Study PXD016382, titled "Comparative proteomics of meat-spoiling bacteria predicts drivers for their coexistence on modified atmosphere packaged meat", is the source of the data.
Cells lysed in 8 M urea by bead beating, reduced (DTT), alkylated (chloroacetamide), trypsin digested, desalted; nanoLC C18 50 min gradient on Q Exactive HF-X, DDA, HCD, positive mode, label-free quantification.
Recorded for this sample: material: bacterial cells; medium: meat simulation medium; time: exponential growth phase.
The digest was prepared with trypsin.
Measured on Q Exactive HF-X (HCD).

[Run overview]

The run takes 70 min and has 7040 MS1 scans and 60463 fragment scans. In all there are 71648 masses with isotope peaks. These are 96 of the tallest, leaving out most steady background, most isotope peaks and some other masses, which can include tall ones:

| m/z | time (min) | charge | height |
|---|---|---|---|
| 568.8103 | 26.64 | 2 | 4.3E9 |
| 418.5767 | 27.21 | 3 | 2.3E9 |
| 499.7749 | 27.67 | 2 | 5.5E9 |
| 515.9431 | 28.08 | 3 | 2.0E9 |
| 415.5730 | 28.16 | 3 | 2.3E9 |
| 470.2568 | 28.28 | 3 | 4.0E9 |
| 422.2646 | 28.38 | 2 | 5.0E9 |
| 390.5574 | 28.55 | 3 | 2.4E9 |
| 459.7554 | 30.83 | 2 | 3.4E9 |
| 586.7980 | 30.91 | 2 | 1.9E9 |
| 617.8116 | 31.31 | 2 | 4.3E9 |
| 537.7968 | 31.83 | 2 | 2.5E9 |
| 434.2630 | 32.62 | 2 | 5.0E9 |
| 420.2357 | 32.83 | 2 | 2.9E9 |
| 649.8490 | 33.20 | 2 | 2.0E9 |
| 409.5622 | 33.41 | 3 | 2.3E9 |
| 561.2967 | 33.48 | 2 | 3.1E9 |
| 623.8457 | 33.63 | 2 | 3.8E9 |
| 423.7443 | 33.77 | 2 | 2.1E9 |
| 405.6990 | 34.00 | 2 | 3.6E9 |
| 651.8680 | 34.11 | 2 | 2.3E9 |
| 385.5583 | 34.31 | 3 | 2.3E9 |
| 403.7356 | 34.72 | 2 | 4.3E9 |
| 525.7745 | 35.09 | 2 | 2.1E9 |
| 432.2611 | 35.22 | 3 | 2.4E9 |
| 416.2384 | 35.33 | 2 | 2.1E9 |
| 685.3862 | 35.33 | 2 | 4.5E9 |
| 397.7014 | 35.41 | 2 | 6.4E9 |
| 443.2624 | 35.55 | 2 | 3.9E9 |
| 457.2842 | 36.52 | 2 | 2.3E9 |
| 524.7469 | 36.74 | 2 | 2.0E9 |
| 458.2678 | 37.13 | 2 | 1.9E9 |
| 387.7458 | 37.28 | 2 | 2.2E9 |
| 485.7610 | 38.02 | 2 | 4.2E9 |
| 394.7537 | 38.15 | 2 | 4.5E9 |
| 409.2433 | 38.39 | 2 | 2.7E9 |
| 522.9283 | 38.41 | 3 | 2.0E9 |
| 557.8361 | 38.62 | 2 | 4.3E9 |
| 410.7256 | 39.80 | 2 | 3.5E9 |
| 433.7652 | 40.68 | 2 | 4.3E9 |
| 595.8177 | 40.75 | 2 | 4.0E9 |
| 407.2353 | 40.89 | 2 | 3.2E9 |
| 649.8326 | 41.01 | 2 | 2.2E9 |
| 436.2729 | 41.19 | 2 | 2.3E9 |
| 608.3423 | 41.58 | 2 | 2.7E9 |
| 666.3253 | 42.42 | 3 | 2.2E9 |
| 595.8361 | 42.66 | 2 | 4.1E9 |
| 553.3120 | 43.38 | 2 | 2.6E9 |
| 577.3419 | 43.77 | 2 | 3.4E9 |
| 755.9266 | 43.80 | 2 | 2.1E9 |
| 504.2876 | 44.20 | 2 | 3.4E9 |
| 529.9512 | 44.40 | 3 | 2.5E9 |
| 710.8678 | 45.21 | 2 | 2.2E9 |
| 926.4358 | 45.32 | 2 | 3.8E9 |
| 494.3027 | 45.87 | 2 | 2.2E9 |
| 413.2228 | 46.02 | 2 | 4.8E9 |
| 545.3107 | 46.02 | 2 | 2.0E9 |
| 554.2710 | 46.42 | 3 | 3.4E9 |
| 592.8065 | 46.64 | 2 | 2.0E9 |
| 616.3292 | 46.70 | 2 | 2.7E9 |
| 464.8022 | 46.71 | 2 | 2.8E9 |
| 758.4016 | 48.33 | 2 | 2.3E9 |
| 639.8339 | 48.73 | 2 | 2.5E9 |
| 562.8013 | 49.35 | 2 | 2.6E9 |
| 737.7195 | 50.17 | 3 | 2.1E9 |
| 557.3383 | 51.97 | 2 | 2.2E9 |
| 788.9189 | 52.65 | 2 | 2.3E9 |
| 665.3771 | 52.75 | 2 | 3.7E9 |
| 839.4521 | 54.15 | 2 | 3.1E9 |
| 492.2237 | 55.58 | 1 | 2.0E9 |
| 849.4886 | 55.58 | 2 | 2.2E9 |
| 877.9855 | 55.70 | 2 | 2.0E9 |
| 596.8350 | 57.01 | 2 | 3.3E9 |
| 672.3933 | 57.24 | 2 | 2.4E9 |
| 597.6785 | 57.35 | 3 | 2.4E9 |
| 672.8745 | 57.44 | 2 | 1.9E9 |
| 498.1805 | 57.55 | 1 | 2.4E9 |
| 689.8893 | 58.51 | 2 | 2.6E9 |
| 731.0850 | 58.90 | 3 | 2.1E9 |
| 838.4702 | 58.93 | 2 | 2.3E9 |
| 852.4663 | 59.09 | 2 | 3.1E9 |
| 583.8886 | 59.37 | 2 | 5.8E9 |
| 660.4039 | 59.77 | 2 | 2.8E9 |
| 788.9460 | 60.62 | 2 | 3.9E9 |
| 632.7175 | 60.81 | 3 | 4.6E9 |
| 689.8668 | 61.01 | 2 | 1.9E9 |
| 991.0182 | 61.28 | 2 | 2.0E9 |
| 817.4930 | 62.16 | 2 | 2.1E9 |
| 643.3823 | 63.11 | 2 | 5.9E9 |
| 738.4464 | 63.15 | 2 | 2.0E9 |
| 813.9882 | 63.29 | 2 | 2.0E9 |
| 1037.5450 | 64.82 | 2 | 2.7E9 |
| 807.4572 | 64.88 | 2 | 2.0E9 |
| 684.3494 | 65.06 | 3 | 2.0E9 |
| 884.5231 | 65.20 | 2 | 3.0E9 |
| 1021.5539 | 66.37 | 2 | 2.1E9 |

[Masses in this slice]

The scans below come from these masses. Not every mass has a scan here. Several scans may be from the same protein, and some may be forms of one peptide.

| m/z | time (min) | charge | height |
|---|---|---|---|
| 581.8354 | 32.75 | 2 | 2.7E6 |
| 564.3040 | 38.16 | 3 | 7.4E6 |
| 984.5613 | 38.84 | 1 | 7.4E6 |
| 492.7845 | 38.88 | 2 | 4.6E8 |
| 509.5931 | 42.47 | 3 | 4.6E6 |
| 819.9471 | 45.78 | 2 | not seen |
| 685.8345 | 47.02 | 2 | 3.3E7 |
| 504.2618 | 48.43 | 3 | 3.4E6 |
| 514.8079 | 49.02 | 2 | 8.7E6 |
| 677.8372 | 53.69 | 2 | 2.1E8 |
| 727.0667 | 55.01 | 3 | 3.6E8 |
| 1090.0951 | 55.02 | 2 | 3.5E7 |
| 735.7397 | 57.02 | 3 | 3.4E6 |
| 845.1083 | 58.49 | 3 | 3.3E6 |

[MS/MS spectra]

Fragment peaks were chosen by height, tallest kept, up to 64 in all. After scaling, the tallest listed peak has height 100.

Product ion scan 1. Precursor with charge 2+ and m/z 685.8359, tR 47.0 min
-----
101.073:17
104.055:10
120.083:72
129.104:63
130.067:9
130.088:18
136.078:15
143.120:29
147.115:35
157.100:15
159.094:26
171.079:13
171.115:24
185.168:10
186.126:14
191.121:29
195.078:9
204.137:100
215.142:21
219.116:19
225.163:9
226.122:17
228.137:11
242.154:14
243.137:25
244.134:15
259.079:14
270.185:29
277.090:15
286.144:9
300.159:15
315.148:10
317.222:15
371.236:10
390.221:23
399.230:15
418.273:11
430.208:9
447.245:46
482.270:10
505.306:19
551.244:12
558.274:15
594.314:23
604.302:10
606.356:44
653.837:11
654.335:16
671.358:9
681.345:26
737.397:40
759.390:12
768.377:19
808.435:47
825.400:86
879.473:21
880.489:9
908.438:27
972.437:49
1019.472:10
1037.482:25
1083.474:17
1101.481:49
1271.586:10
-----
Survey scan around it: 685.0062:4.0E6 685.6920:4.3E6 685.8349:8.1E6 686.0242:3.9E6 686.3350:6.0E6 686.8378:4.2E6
Peak labels: 104.055 is Imm-M | 120.083 is Imm-F | 129.104 is a2+ | 130.088 is y1-NH3+ | 143.120 is internal-GI-CO | 147.115 is y1+ | 157.100 is b2+ | 159.094 is Imm-W | 171.115 is internal-GI | 186.126 is y2-H2O+ | 204.137 is y2+ | 215.142 is internal-IE-CO | 243.137 is internal-IE | 259.079 is internal-EM[Oxidation]-H2O | 270.185 is b3+ | 277.090 is internal-EM[Oxidation] | 300.159 is internal-GIE | 371.236 is a4+ | 390.221 is y3+ | 399.230 is b4+ | 447.245 is y4+ | 482.270 is b5-CH4SO+ | 551.244 is y10++ | 594.314 is y5+ | 653.837 is parent-CH4SO++ | 654.335 is parent-CH4SO++ iso1 | 681.345 is y6+ | 768.377 is y7+ | 825.400 is y8+ | 908.438 is y9-CH4SO+ | 972.437 is y9+ | 1037.482 is y10-CH4SO+ | 1083.474 is y10-H2O+ | 1101.481 is y10+ | 1271.586 is y12+
Plausible peptides:
- VGIEM[Oxidation]GSSFGWGK (confidence 0.99)
From: Transketolase (tkt, A0A1D2K664)

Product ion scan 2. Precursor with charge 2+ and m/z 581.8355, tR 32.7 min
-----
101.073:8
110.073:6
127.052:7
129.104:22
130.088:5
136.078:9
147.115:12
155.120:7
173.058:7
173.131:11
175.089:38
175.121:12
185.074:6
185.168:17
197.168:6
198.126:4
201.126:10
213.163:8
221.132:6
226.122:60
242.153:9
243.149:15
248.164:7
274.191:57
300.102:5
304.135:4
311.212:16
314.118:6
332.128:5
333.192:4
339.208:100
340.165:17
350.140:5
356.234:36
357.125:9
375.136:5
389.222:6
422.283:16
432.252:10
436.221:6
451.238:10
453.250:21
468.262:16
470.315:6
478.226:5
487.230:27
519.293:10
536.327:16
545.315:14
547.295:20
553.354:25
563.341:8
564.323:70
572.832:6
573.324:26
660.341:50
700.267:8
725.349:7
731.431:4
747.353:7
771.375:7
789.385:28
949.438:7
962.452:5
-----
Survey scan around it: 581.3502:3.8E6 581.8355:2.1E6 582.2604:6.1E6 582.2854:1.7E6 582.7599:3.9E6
Peak labels: no ion series assigned
Plausible peptides: unidentified

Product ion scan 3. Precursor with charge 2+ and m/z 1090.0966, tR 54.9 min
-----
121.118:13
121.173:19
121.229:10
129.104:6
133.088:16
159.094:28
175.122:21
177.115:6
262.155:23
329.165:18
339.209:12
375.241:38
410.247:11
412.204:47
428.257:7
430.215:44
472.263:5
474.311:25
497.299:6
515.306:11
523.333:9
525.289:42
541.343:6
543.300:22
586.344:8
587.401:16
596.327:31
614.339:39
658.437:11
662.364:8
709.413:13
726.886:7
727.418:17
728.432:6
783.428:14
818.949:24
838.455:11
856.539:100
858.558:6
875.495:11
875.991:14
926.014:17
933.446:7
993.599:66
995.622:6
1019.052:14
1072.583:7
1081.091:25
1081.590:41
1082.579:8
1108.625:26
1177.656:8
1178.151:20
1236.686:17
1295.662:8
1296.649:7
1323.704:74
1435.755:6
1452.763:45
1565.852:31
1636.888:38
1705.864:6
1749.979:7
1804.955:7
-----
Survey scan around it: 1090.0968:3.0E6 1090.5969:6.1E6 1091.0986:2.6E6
Peak labels: 159.094 is Imm-W | 175.122 is y1+ | 262.155 is y2+ | 329.165 is b3+ | 375.241 is y3+ | 412.204 is b4-H2O+ | 430.215 is b4+ | 472.263 is internal-AWTI | 474.311 is y4+ | 515.306 is a5+ | 525.289 is b5-H2O+ | 543.300 is b5+ | 586.344 is a6+ | 587.401 is y5+ | 596.327 is b6-H2O+ | 614.339 is b6+ | 658.437 is y6+ | 662.364 is y12++ | 709.413 is b7-H2O+ | 726.886 is y13++ | 727.418 is b7+ | 783.428 is y14++ | 818.949 is y15++ | 838.455 is b8-H2O+ | 856.539 is y8+ | 875.495 is y16++ | 875.991 is y16++ iso1 | 926.014 is y17++ | 993.599 is y9+ | 1019.052 is y18++ | 1081.091 is parent-H2O++ | 1081.590 is parent-NH3++ | 1108.625 is y10+ | 1236.686 is y11+ | 1452.763 is y13+ | 1565.852 is y14+ | 1636.888 is y15+ | 1705.864 is b16+ | 1749.979 is y16+ | 1804.955 is b17+
Plausible peptides:
- AAWTIALESQDHPTALVLSR (confidence 0.99)
From: Transketolase (tkt, A0A1D2K664)

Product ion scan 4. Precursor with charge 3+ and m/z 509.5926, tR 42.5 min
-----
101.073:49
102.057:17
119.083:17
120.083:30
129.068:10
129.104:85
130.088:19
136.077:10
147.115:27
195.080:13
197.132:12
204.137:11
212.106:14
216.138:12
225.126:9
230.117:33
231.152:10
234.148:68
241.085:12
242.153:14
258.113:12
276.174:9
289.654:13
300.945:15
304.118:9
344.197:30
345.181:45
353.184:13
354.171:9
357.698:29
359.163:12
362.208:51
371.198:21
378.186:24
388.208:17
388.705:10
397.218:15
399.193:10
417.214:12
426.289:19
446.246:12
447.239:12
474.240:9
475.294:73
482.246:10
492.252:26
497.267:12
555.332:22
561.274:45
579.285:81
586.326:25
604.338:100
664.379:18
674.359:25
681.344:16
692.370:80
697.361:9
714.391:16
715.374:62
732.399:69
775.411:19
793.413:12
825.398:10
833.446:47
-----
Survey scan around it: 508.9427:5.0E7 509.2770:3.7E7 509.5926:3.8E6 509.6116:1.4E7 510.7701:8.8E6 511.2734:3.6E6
Compared with scan 1, this peptide measures about 156.10 Da heavier. Recurring here: that scan's y1+, y2+, y4+, y6+ and y8+. Shifted by that mass: that scan's b3+ to 426.289 (b4+ here), b4+ to 555.332 (b5+ here).
Peak labels: 102.057 is Imm-E | 120.083 is Imm-F | 129.104 is y1-H2O+ | 130.088 is y1-NH3+ | 147.115 is y1+ | 204.137 is y2+ | 371.198 is b7-H2O++ | 426.289 is b4+ | 447.239 is y4+ | 555.332 is b5+ | 681.344 is y6+ | 825.398 is y8+
Plausible peptides:
- RVGIEM[Oxidation]GSSFGWGK (confidence 0.90)
From: Transketolase (tkt, A0A1D2K664)
Likely co-fragmented peptide: KFTDSLTQEIQSK (3+, m/z 508.94): 234.148 is y2+ | 276.174 is b2+ | 362.208 is y3+ | 475.294 is y4+ | 492.252 is b4+ | 579.285 is b5+ | 604.338 is y5+ | 692.370 is b6+ | 732.399 is y6+ | 833.446 is y7+

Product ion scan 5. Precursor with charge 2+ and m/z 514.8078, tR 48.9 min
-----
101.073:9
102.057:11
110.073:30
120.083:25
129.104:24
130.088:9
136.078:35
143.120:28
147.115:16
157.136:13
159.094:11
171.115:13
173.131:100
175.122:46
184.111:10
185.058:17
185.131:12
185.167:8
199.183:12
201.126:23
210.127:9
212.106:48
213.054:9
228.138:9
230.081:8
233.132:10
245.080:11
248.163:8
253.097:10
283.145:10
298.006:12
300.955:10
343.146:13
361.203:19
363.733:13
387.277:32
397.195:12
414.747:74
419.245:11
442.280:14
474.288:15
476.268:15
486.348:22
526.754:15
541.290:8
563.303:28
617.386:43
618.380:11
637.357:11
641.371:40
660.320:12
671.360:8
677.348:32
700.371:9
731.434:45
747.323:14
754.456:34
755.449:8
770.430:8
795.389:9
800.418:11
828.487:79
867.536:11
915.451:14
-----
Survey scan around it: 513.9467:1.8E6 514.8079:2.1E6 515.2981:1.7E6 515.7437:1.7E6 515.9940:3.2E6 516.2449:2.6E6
Peak labels: 173.131 is a2+ | 175.122 is y1+ | 201.126 is b2+ | 343.146 is internal-PNM | 387.277 is y3+ | 414.747 is y7++ | 486.348 is y4+ | 541.290 is internal-PNMVV | 617.386 is y5+ | 731.434 is y6+ | 828.487 is y7+
Plausible peptides:
- SIPNMVVIR (confidence 0.99)
From: Transketolase (tkt, A0A1D2K664)

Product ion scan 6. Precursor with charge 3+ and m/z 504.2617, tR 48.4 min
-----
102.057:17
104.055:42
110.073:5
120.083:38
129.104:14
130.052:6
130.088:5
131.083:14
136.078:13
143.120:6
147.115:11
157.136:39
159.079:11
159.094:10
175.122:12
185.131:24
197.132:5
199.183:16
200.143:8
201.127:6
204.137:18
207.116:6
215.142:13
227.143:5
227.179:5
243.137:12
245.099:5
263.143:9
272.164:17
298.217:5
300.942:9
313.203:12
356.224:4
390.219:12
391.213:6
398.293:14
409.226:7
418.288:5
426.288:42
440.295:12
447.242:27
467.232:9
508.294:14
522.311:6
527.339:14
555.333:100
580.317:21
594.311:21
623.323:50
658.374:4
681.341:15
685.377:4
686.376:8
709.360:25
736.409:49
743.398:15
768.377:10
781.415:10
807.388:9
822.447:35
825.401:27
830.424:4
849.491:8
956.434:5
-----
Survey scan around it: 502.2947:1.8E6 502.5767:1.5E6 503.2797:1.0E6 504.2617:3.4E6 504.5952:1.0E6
Relative to scan 4, the neutral mass is about 15.99 Da lighter. Shared peaks include that scan's b4+, b5+, y1+, y2+, y4+, y6+ and y8+.
Peak labels: 102.057 is Imm-E | 104.055 is Imm-M | 120.083 is Imm-F | 129.104 is y1-H2O+ | 130.088 is y1-NH3+ | 147.115 is y1+ | 159.094 is Imm-W | 204.137 is y2+ | 215.142 is internal-IE-CO | 243.137 is internal-IE | 313.203 is b3+ | 390.219 is y3+ | 398.293 is a4+ | 426.288 is b4+ | 447.242 is y4+ | 527.339 is a5+ | 555.333 is b5+ | 594.311 is y5+ | 681.341 is y6+ | 686.376 is b6+ | 743.398 is b7+ | 768.377 is y7+ | 807.388 is y8-H2O+ | 825.401 is y8+ | 830.424 is b8+
Plausible peptides:
- RVGIEMGSSFGWGK (confidence 0.99)
From: Transketolase (tkt, A0A1D2K664)
Likely co-fragmented peptide: SAIIDVYAR (2+, m/z 504.29): 159.079 is b2+ | 175.122 is y1+ | 272.164 is b3+ | 409.226 is y3+ | 508.294 is y4+ | 623.323 is y5+ | 736.409 is y6+ | 849.491 is y7+

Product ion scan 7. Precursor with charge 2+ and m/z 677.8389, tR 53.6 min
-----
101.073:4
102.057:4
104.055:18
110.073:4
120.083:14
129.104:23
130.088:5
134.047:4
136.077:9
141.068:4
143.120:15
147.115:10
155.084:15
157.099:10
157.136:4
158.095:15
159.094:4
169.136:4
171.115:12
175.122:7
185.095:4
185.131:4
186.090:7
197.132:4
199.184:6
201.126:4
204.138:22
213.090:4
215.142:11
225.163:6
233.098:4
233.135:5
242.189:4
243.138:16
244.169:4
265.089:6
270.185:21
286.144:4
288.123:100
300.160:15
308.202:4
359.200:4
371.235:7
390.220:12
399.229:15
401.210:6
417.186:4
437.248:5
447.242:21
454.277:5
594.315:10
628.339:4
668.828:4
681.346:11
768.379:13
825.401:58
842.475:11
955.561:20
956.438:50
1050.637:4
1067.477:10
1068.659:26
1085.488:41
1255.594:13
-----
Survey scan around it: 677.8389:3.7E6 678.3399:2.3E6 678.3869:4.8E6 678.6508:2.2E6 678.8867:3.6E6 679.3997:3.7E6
Relative to scan 1, this peptide measures about 15.99 Da lighter. The peaks in common include that scan's y1+, y2+, y3+, y4+, y5+, y6+, y7+ and y8+. Moved by the same mass: scan 1's y9+ to 956.438, y10+ to 1085.488, y12+ to 1255.594.
Peak labels: 102.057 is Imm-E | 104.055 is Imm-M | 120.083 is Imm-F | 129.104 is a2+ | 130.088 is y1-NH3+ | 143.120 is internal-GI-CO | 147.115 is y1+ | 157.099 is b2+ | 159.094 is Imm-W | 171.115 is internal-GI | 204.138 is y2+ | 215.142 is internal-IE-CO | 242.189 is a3+ | 243.138 is internal-IE | 270.185 is b3+ | 300.160 is internal-GIE | 371.235 is a4+ | 390.220 is y3+ | 399.229 is b4+ | 447.242 is y4+ | 594.315 is y5+ | 668.828 is parent-H2O++ | 681.346 is y6+ | 768.379 is y7+ | 825.401 is y8+ | 956.438 is y9+ | 1067.477 is y10-H2O+ | 1085.488 is y10+ | 1255.594 is y12+
Plausible peptides:
- VGIEMGSSFGWGK (confidence 0.99)
From: Transketolase (tkt, A0A1D2K664)

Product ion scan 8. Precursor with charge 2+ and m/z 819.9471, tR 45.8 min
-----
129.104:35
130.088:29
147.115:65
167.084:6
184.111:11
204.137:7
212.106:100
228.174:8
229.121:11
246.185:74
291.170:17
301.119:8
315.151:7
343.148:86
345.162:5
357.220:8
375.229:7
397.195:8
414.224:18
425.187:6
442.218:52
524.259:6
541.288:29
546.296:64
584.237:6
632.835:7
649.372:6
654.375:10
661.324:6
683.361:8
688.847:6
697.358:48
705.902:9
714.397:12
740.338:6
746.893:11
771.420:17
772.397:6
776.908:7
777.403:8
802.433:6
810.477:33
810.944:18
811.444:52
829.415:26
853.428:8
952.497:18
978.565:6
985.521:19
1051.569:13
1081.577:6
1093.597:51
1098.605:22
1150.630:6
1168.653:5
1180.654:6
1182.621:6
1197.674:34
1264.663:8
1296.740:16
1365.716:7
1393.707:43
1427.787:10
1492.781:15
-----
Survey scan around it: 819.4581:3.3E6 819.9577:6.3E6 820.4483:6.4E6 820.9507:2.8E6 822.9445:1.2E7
Peak labels: 129.104 is y1-H2O+ | 130.088 is y1-NH3+ | 147.115 is y1+ | 184.111 is a2+ | 212.106 is b2+ | 228.174 is y2-H2O+ | 229.121 is internal-EV | 246.185 is y2+ | 301.119 is internal-GNE | 315.151 is a3+ | 343.148 is b3+ | 345.162 is internal-NMV | 357.220 is y3-H2O+ | 375.229 is y3+ | 414.224 is a4+ | 425.187 is b4-NH3+ | 442.218 is b4+ | 524.259 is b5-NH3+ | 541.288 is b5+ | 546.296 is y5+ | 584.237 is internal-PADGNE | 632.835 is b12++ | 654.375 is b6+ | 661.324 is y6+ | 688.847 is b13-NH3++ | 697.358 is b13++ | 714.397 is y13++ | 746.893 is b14++ | 771.420 is y14++ | 810.477 is b7+ | 810.944 is parent-H2O++ | 829.415 is y8+ | 978.565 is b9+ | 985.521 is y9+ | 1081.577 is y10-NH3+ | 1093.597 is b10+ | 1098.605 is y10+ | 1150.630 is b11+ | 1180.654 is y11-NH3+ | 1197.674 is y11+ | 1264.663 is b12+ | 1296.740 is y12+ | 1365.716 is a13+ | 1393.707 is b13+ | 1427.787 is y13+ | 1492.781 is b14+
Plausible peptides:
- PNMVVIRPADGNEVK (confidence 0.99)
From: Transketolase (tkt, A0A1D2K664)

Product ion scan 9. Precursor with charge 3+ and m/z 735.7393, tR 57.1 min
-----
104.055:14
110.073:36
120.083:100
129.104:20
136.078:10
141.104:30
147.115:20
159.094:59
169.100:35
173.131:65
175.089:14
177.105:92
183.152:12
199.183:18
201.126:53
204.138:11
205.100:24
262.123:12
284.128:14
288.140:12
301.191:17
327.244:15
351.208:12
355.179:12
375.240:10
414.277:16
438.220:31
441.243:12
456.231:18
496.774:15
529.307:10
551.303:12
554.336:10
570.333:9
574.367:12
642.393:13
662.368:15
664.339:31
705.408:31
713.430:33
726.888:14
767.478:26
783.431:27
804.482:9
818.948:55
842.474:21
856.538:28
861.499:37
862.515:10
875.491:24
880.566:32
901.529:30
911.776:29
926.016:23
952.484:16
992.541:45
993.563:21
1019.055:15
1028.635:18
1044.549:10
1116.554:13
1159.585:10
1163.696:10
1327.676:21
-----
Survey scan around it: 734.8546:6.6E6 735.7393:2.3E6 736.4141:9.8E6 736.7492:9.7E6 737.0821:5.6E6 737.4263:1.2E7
Peak labels: 110.073 is Imm-H | 141.104 is a2+ | 159.094 is Imm-W | 169.100 is b2+ | 355.179 is b3+ | 375.240 is y3+ | 438.220 is b4-H2O+ | 456.231 is b4+ | 551.303 is b5-H2O+ | 662.368 is y12++ | 726.888 is y13++ | 783.431 is y14++ | 818.948 is y15++ | 856.538 is y8+ | 875.491 is y16++ | 926.016 is y17++ | 1019.055 is y18++
Plausible peptides:
- [Delta:H(2)C(2)]-AAWTIALESQDHPTALVLSR (confidence 0.35)
From: Transketolase (tkt, A0A1D2K664), if the peptide is right

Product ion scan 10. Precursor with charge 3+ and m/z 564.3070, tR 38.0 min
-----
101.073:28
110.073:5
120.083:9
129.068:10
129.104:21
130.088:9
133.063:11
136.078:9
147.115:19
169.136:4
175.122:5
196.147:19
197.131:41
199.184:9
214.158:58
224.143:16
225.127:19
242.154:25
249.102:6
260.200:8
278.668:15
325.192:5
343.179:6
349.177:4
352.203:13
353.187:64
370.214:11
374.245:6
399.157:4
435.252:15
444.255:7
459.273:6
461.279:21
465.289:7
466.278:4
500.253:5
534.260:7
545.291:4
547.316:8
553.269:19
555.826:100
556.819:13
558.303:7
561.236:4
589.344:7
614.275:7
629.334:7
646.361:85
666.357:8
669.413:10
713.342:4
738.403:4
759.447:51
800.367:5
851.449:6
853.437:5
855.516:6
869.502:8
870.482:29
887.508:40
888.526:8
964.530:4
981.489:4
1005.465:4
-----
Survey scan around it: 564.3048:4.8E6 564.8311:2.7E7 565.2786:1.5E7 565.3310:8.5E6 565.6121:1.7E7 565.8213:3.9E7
Peak labels: 101.073 is a1+ | 136.078 is Imm-Y | 175.122 is y1+ | 278.668 is y5++ | 399.157 is b4-NH3+ | 459.273 is y4+ | 558.303 is parent-H2O+++ | 561.236 is b5-H2O+ | 669.413 is y6+ | 738.403 is y13++ | 855.516 is y8+ | 1005.465 is b9-NH3+
Plausible peptides:
- QSAEYKESVLPNAVR (confidence 0.90)
From: Transketolase (tkt, A0A1D2K664)
Likely co-fragmented peptide: QIQLGQSNLK (2+, m/z 564.83): 147.115 is y1+ | 242.154 is b2+ | 260.200 is y2+ | 370.214 is b3+ | 374.245 is y3+ | 461.279 is y4+ | 646.361 is y6+ | 759.447 is y7+ | 887.508 is y8+

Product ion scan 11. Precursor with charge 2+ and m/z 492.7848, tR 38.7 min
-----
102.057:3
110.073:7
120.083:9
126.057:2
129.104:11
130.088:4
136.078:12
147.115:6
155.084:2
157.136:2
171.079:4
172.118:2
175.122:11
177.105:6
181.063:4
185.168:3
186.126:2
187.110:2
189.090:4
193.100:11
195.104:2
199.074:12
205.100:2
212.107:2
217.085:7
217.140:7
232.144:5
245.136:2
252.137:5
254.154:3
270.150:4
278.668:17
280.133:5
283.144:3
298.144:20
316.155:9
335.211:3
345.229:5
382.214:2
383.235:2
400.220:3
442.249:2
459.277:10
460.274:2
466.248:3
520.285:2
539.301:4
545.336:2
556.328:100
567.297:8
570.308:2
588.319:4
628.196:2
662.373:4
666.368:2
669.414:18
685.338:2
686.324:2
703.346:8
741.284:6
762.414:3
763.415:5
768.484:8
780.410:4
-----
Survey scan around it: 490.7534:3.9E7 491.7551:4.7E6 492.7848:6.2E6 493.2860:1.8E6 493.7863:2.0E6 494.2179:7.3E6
Against scan 10, the neutral mass is about 706.34 Da lighter. The peaks in common include scan 10's y1+, y4+, y5++ and y6+.
Peak labels: 102.057 is a1+ | 175.122 is y1+ | 187.110 is internal-SV | 189.090 is a2+ | 199.074 is b2-H2O+ | 212.107 is internal-PN | 217.085 is b2+ | 278.668 is y5++ | 283.144 is internal-PNA | 298.144 is b3-H2O+ | 316.155 is b3+ | 335.211 is y6++ | 345.229 is y3+ | 382.214 is internal-PNAV | 442.249 is y4-NH3+ | 459.277 is y4+ | 539.301 is y5-NH3+ | 556.328 is y5+ | 669.414 is y6+ | 768.484 is y7+
Plausible peptides:
- ESVLPNAVR (confidence 0.99)
From: Transketolase (tkt, A0A1D2K664)

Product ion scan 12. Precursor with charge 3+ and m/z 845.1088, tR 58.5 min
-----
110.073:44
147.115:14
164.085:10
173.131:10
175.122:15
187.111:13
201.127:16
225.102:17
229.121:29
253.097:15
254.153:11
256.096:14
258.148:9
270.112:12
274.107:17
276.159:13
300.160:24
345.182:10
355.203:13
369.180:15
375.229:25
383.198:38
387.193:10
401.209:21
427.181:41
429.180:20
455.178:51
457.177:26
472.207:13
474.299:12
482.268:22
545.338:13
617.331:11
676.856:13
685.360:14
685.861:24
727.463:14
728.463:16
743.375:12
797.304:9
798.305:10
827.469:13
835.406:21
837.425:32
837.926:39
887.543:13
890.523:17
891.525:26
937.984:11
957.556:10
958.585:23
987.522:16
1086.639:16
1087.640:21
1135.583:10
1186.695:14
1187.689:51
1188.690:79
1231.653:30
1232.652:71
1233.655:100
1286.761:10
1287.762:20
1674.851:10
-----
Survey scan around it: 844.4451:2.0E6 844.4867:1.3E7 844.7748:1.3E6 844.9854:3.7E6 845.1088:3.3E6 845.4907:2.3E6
Peak labels: no ion series assigned
Plausible peptides: no reliable match

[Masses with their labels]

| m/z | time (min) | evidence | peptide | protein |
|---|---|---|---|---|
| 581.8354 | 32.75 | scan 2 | unassigned | - |
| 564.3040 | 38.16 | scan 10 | QSAEYKESVLPNAVR | tkt |
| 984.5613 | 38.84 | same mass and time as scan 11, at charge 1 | ESVLPNAVR | tkt |
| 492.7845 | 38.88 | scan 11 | ESVLPNAVR | tkt |
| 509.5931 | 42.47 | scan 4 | RVGIEM[Oxidation]GSSFGWGK | tkt |
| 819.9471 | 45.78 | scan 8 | PNMVVIRPADGNEVK | tkt |
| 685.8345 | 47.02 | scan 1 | VGIEM[Oxidation]GSSFGWGK | tkt |
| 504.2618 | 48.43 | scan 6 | RVGIEMGSSFGWGK | tkt |
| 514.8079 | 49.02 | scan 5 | SIPNMVVIR | tkt |
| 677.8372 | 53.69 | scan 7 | VGIEMGSSFGWGK | tkt |
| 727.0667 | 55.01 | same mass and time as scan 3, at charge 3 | AAWTIALESQDHPTALVLSR | tkt |
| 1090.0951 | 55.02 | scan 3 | AAWTIALESQDHPTALVLSR | tkt |
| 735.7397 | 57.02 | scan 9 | [Delta:H(2)C(2)]-AAWTIALESQDHPTALVLSR (only a guess) | tkt, if the peptide is right |
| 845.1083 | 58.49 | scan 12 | unassigned | - |

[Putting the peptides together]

- Scans 1, 3, 4, 5, 6, 7, 8, 10 and 11: 7 peptides of Transketolase (tkt, A0A1D2K664). These scans cover residues 483-519, 593-607 and 609-622 of its 663 residues. Scan 9 may belong here too.